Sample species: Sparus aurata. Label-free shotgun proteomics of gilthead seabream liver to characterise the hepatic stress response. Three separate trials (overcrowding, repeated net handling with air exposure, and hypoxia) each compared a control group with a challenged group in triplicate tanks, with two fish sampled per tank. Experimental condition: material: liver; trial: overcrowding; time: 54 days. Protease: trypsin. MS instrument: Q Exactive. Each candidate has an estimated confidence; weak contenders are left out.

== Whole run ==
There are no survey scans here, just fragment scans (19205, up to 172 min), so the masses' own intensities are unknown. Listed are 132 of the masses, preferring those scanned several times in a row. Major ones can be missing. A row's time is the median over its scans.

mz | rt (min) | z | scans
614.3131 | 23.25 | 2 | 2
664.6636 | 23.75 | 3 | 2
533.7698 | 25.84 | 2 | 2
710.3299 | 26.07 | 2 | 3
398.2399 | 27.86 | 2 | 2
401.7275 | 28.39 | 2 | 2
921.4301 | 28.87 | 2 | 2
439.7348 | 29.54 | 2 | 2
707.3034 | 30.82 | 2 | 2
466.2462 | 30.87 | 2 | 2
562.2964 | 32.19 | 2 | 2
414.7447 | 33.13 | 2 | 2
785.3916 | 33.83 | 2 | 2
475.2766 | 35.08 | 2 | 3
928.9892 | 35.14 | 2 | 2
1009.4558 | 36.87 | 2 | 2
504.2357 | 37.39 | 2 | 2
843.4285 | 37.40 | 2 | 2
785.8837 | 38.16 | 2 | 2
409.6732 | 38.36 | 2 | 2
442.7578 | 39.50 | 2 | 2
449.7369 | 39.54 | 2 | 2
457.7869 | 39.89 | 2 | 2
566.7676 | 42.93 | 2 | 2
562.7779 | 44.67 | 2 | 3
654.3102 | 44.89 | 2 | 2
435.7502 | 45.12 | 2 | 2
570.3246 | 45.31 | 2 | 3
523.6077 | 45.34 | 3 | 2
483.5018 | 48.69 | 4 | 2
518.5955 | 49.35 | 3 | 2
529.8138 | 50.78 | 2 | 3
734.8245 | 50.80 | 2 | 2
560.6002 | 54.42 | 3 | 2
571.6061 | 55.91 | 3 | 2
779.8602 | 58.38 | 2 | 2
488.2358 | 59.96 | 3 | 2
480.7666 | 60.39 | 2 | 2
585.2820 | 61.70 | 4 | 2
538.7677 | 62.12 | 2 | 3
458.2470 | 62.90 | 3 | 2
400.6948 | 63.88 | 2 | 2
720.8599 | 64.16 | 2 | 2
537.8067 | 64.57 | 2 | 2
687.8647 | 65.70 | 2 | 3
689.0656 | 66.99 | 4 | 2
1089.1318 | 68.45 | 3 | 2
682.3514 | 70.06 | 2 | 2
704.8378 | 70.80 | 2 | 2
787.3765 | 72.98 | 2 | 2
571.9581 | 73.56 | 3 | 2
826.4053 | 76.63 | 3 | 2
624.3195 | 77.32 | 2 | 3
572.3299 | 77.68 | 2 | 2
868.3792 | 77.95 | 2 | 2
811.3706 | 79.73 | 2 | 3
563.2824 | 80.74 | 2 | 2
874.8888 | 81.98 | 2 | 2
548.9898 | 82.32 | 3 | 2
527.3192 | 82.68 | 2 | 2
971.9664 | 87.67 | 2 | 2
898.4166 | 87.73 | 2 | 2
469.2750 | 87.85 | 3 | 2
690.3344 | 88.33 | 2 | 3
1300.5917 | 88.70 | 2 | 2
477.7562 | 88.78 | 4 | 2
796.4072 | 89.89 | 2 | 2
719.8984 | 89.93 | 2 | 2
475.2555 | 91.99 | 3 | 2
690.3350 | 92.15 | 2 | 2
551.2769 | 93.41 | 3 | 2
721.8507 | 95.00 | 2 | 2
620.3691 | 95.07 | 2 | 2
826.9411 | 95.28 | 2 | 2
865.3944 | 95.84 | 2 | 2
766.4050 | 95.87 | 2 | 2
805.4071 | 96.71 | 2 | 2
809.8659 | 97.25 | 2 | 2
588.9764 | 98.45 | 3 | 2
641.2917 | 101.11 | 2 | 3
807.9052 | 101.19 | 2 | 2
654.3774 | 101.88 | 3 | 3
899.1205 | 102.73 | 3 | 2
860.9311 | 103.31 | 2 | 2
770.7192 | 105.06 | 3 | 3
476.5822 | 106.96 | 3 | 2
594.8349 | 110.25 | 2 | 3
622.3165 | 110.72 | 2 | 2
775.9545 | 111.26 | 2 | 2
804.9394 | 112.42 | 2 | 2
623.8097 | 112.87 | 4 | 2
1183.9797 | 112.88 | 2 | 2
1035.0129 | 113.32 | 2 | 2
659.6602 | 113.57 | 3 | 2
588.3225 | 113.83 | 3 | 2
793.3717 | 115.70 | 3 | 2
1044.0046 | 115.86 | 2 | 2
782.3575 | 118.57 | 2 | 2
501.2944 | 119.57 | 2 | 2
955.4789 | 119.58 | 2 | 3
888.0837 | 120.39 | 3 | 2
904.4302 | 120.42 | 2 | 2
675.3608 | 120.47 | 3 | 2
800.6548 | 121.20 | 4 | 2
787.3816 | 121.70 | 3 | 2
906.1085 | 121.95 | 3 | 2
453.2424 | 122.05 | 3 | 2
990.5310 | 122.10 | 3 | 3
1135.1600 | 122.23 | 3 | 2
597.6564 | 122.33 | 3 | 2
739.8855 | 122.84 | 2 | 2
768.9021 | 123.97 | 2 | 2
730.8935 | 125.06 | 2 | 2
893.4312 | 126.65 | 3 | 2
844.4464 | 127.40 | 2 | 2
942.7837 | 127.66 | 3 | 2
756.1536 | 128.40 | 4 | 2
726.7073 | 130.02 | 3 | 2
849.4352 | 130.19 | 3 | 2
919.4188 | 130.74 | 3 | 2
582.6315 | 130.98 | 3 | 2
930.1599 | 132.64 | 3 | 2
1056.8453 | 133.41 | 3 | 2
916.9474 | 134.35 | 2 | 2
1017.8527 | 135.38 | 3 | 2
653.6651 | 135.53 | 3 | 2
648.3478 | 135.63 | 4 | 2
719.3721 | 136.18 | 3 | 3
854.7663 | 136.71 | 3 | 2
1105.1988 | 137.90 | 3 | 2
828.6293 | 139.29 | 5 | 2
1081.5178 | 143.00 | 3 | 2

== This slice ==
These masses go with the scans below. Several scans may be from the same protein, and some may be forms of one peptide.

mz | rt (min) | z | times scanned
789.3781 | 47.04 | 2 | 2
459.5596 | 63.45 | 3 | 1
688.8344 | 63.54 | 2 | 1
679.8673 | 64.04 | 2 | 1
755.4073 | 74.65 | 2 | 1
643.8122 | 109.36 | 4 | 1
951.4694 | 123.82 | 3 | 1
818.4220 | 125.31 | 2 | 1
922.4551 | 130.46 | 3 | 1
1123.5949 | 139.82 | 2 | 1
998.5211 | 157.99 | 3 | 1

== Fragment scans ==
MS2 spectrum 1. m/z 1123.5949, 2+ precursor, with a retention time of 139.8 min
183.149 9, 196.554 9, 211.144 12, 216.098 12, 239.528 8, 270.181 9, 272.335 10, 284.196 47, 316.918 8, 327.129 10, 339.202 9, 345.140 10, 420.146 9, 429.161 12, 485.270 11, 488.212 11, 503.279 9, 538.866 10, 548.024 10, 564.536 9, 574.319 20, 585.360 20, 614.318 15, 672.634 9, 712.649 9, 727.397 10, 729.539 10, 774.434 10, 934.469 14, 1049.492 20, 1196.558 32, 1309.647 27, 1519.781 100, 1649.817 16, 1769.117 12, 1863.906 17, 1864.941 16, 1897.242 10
Top candidate: IGIVSQEPILFDC[Carbamidomethyl]SIAENIK, probability 0.99
From: Bile salt export pump (ABCB11, A0A671Y7U9)
Assigned peaks:
183.15,internal PI-CO
211.14,internal PI
216.10,internal SQ
270.18,internal GIV
284.20,b3
327.13,internal SQE-H2O
345.14,internal SQE
485.27,y4-H2O
503.28,y4
574.32,y5
727.40,b7
774.43,y7
934.47,y8
1049.49,y9
1196.56,y10
1309.65,y11
1519.78,y13
1863.91,y16

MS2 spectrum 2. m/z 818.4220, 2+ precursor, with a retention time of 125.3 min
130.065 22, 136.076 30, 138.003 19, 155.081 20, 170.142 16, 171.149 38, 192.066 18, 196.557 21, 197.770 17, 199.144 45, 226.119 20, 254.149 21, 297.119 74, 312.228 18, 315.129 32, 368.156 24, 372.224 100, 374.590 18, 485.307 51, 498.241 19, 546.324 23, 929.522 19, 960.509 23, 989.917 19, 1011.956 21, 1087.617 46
Top candidate: EANAYNFILDLPQK, probability 0.90
From: Bile salt export pump (ABCB11, A0A671Y7U9)
Assigned peaks:
136.08,imm. Y
226.12,internal PQ
297.12,b3-H2O
315.13,b3
368.16,b4-H2O
372.22,y3
485.31,y4
1087.62,y9

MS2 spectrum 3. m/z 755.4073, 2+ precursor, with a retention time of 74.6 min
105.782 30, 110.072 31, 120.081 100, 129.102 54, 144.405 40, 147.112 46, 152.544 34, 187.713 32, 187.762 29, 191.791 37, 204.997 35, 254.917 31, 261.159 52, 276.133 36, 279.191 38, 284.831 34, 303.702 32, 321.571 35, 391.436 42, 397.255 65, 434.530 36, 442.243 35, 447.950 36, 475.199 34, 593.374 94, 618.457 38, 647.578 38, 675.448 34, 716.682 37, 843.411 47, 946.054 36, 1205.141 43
Top candidate: LFQEDNGLPVHIK, probability 0.90
From: Cytochrome c oxidase subunit 7A1, mitochondrial (LOC115575458, A0A671TVL1)
Assigned peaks:
110.07,imm. H
120.08,imm. F
129.10,y1-H2O
147.11,y1
261.16,b2
397.26,y3
593.37,y5

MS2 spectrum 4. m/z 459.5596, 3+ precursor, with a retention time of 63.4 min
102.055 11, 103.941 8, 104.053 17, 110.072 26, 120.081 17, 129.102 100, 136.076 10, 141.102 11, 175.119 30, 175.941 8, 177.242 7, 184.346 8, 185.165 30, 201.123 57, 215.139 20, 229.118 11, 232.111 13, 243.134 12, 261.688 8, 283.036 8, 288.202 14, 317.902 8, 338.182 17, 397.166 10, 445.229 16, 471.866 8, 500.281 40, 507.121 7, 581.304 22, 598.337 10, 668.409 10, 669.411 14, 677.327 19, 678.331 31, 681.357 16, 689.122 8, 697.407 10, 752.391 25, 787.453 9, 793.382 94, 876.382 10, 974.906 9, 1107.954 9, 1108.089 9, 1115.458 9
Top candidate: DLC[Carbamidomethyl]VHAITEYR, probability 0.99
From: Histamine N-methyltransferase (hnmt, A0A671XNE4)
Assigned peaks:
102.06,imm. E
110.07,imm. H
136.08,imm. Y
175.12,y1
201.12,a2
229.12,b2
338.18,y2
397.17,internal C[Carbamidomethyl]VH
445.23,y7++
681.36,y5
752.39,y6

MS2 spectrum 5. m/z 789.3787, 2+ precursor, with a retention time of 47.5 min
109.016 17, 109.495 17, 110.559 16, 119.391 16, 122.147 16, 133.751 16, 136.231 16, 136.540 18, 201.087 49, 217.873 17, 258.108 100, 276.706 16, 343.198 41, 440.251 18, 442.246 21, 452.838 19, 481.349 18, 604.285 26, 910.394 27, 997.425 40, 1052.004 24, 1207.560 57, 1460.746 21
Top candidate: AEGLPLSTTSNEAC[Carbamidomethyl]K, probability 0.90
From: Tetratricopeptide repeat protein 38 (TTC38, A0A671YTU2)
Assigned peaks:
201.09,b2
258.11,b3
604.29,y11++
910.39,y8
997.43,y9
1207.56,y11

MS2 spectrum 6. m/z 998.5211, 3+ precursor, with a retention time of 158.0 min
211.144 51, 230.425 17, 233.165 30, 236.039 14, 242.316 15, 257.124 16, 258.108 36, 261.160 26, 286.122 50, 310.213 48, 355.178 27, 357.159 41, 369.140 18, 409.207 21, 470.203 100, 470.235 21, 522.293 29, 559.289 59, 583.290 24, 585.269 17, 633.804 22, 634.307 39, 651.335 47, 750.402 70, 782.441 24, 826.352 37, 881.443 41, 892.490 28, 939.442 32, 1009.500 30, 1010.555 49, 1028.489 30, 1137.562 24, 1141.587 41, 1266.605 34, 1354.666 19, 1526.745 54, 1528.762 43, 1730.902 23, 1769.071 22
Top candidate: FLPPDVLEVMQQEP[Oxidation]IVLPAWDPMGALA as its M+1 isotope, probability 0.60 or FLPPDVLEVM[Oxidation]QQEPIVLPAWDPMGALA as its M+1 isotope, probability 0.25
The doubt is over which residue is modified.
From: Bleomycin hydrolase (BLMH, A0A671WIL6)
Assigned peaks (top candidate):
233.17,a2
261.16,b2
286.12,internal PMG
310.21,internal VLP
355.18,internal PAW
357.16,internal PMGA
409.21,internal PPDV
470.20,internal PAWD
522.29,internal PPDVL
559.29,y6
651.34,internal PPDVLE
782.44,b7
1010.56,b9
1028.49,y10
1141.59,b10
1526.75,b13

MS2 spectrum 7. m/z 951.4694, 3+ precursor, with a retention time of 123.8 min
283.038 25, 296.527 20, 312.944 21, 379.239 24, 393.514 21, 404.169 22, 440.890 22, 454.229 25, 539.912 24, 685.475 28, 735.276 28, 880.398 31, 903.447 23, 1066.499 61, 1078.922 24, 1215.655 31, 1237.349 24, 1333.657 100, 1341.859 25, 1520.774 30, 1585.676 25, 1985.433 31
Top candidate: VSGELFAQAPVQEYPGISVETVSDSSR, probability 0.60
From: Adaptin ear-binding coat-associated protein 1 (necap1, A0A671XCC8), if the peptide is right
Assigned peaks:
454.23,internal PVQE
880.40,y8
903.45,b9
1066.50,y10
1333.66,y13

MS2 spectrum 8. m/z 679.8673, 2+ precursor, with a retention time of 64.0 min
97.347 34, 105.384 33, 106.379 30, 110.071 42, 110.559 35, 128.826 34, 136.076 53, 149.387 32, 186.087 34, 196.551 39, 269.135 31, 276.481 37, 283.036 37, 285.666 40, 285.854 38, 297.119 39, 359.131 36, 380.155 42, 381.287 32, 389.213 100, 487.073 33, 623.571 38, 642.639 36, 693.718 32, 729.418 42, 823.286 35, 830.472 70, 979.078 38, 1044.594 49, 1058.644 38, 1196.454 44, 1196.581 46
Top candidate: EGQTITLNIGQGK, probability 0.90
From: Adaptin ear-binding coat-associated protein 1 (necap1, A0A671XCC8)
Assigned peaks:
297.12,b3-H2O
389.21,y4
729.42,y7
830.47,y8
1044.59,y10

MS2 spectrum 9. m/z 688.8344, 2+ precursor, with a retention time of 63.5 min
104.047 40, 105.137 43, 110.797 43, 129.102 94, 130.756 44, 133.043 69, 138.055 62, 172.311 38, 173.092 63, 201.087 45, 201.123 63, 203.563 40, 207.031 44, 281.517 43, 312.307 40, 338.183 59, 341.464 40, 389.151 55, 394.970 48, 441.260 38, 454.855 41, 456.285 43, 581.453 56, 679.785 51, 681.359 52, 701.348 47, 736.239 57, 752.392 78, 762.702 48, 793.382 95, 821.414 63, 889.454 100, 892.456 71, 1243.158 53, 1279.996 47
The same neutral mass as scan 4, at another charge and at about the same time. Recurring here: scan 4's y2, y5 and y6.
Top candidate: DLC[Carbamidomethyl]VHAITEYR, probability 0.99
From: Histamine N-methyltransferase (hnmt, A0A671XNE4)
Assigned peaks:
133.04,imm. C(cam)
201.12,a2
338.18,y2
389.15,b3
681.36,y5
752.39,y6
889.45,y7

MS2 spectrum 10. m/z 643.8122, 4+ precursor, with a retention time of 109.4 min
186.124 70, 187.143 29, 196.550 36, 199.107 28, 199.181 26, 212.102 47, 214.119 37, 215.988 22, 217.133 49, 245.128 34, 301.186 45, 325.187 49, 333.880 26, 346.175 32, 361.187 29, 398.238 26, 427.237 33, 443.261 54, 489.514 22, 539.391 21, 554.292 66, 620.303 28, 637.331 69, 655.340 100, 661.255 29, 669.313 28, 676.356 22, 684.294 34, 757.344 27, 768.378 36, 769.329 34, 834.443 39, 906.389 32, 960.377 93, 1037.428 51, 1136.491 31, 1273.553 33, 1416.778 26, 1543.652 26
Top candidate: TPNLQTIPFTWHVMHSEDYQK, probability 0.90
From: Histamine N-methyltransferase (hnmt, A0A671XNE4)
Assigned peaks:
199.11,b2
325.19,internal PNL
346.18,internal PFT
554.29,b5
637.33,b6-H2O
655.34,b6
669.31,internal PFTWH
768.38,internal PFTWHV
769.33,y6
906.39,y7
1037.43,y8
1136.49,y9
1273.55,y10
1543.65,y12-NH3

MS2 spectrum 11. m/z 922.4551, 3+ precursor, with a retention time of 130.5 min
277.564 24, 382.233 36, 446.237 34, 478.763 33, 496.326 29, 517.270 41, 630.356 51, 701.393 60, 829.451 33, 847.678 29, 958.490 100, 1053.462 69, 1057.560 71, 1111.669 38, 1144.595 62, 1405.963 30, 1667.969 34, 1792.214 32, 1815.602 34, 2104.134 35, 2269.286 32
Top candidate: MEEINEHVAPSEAALSVEQALAAAER, probability 0.90
From: Multifunctional protein CAD (CAD, A0A671UBA5)
Assigned peaks:
446.24,y4
517.27,y5
630.36,y6
701.39,y7
829.45,y8
958.49,y9
1053.46,b9
1057.56,y10
1144.60,y11

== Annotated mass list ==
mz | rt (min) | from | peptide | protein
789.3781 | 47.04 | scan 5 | AEGLPLSTTSNEAC[Carbamidomethyl]K | TTC38
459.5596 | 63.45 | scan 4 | DLC[Carbamidomethyl]VHAITEYR | hnmt
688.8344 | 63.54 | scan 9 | DLC[Carbamidomethyl]VHAITEYR | hnmt
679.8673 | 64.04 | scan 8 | EGQTITLNIGQGK | necap1
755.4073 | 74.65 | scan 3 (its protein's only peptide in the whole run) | LFQEDNGLPVHIK | Cytochrome c oxidase subunit 7A1, mitochondrial (A0A671TVL1) (rests on one peptide)
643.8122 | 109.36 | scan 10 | TPNLQTIPFTWHVMHSEDYQK | hnmt
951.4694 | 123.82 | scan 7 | VSGELFAQAPVQEYPGISVETVSDSSR (uncertain) | necap1, if the peptide is right
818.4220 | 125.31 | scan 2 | EANAYNFILDLPQK | ABCB11
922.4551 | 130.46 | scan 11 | MEEINEHVAPSEAALSVEQALAAAER | CAD
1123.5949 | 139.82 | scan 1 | IGIVSQEPILFDC[Carbamidomethyl]SIAENIK | ABCB11
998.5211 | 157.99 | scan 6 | FLPPDVLEVMQQEP[Oxidation]IVLPAWDPMGALA as its M+1 isotope (site uncertain) | BLMH

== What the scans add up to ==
- Scans 1 and 2: 2 peptides of Bile salt export pump (ABCB11, A0A671Y7U9). These scans cover residues 559-572 and 1188-1207 of its 1353 residues.
- Scans 4, 9 and 10: 2 peptides of Histamine N-methyltransferase (hnmt, A0A671XNE4). These scans cover residues 353-373 and 437-447 of its 539 residues.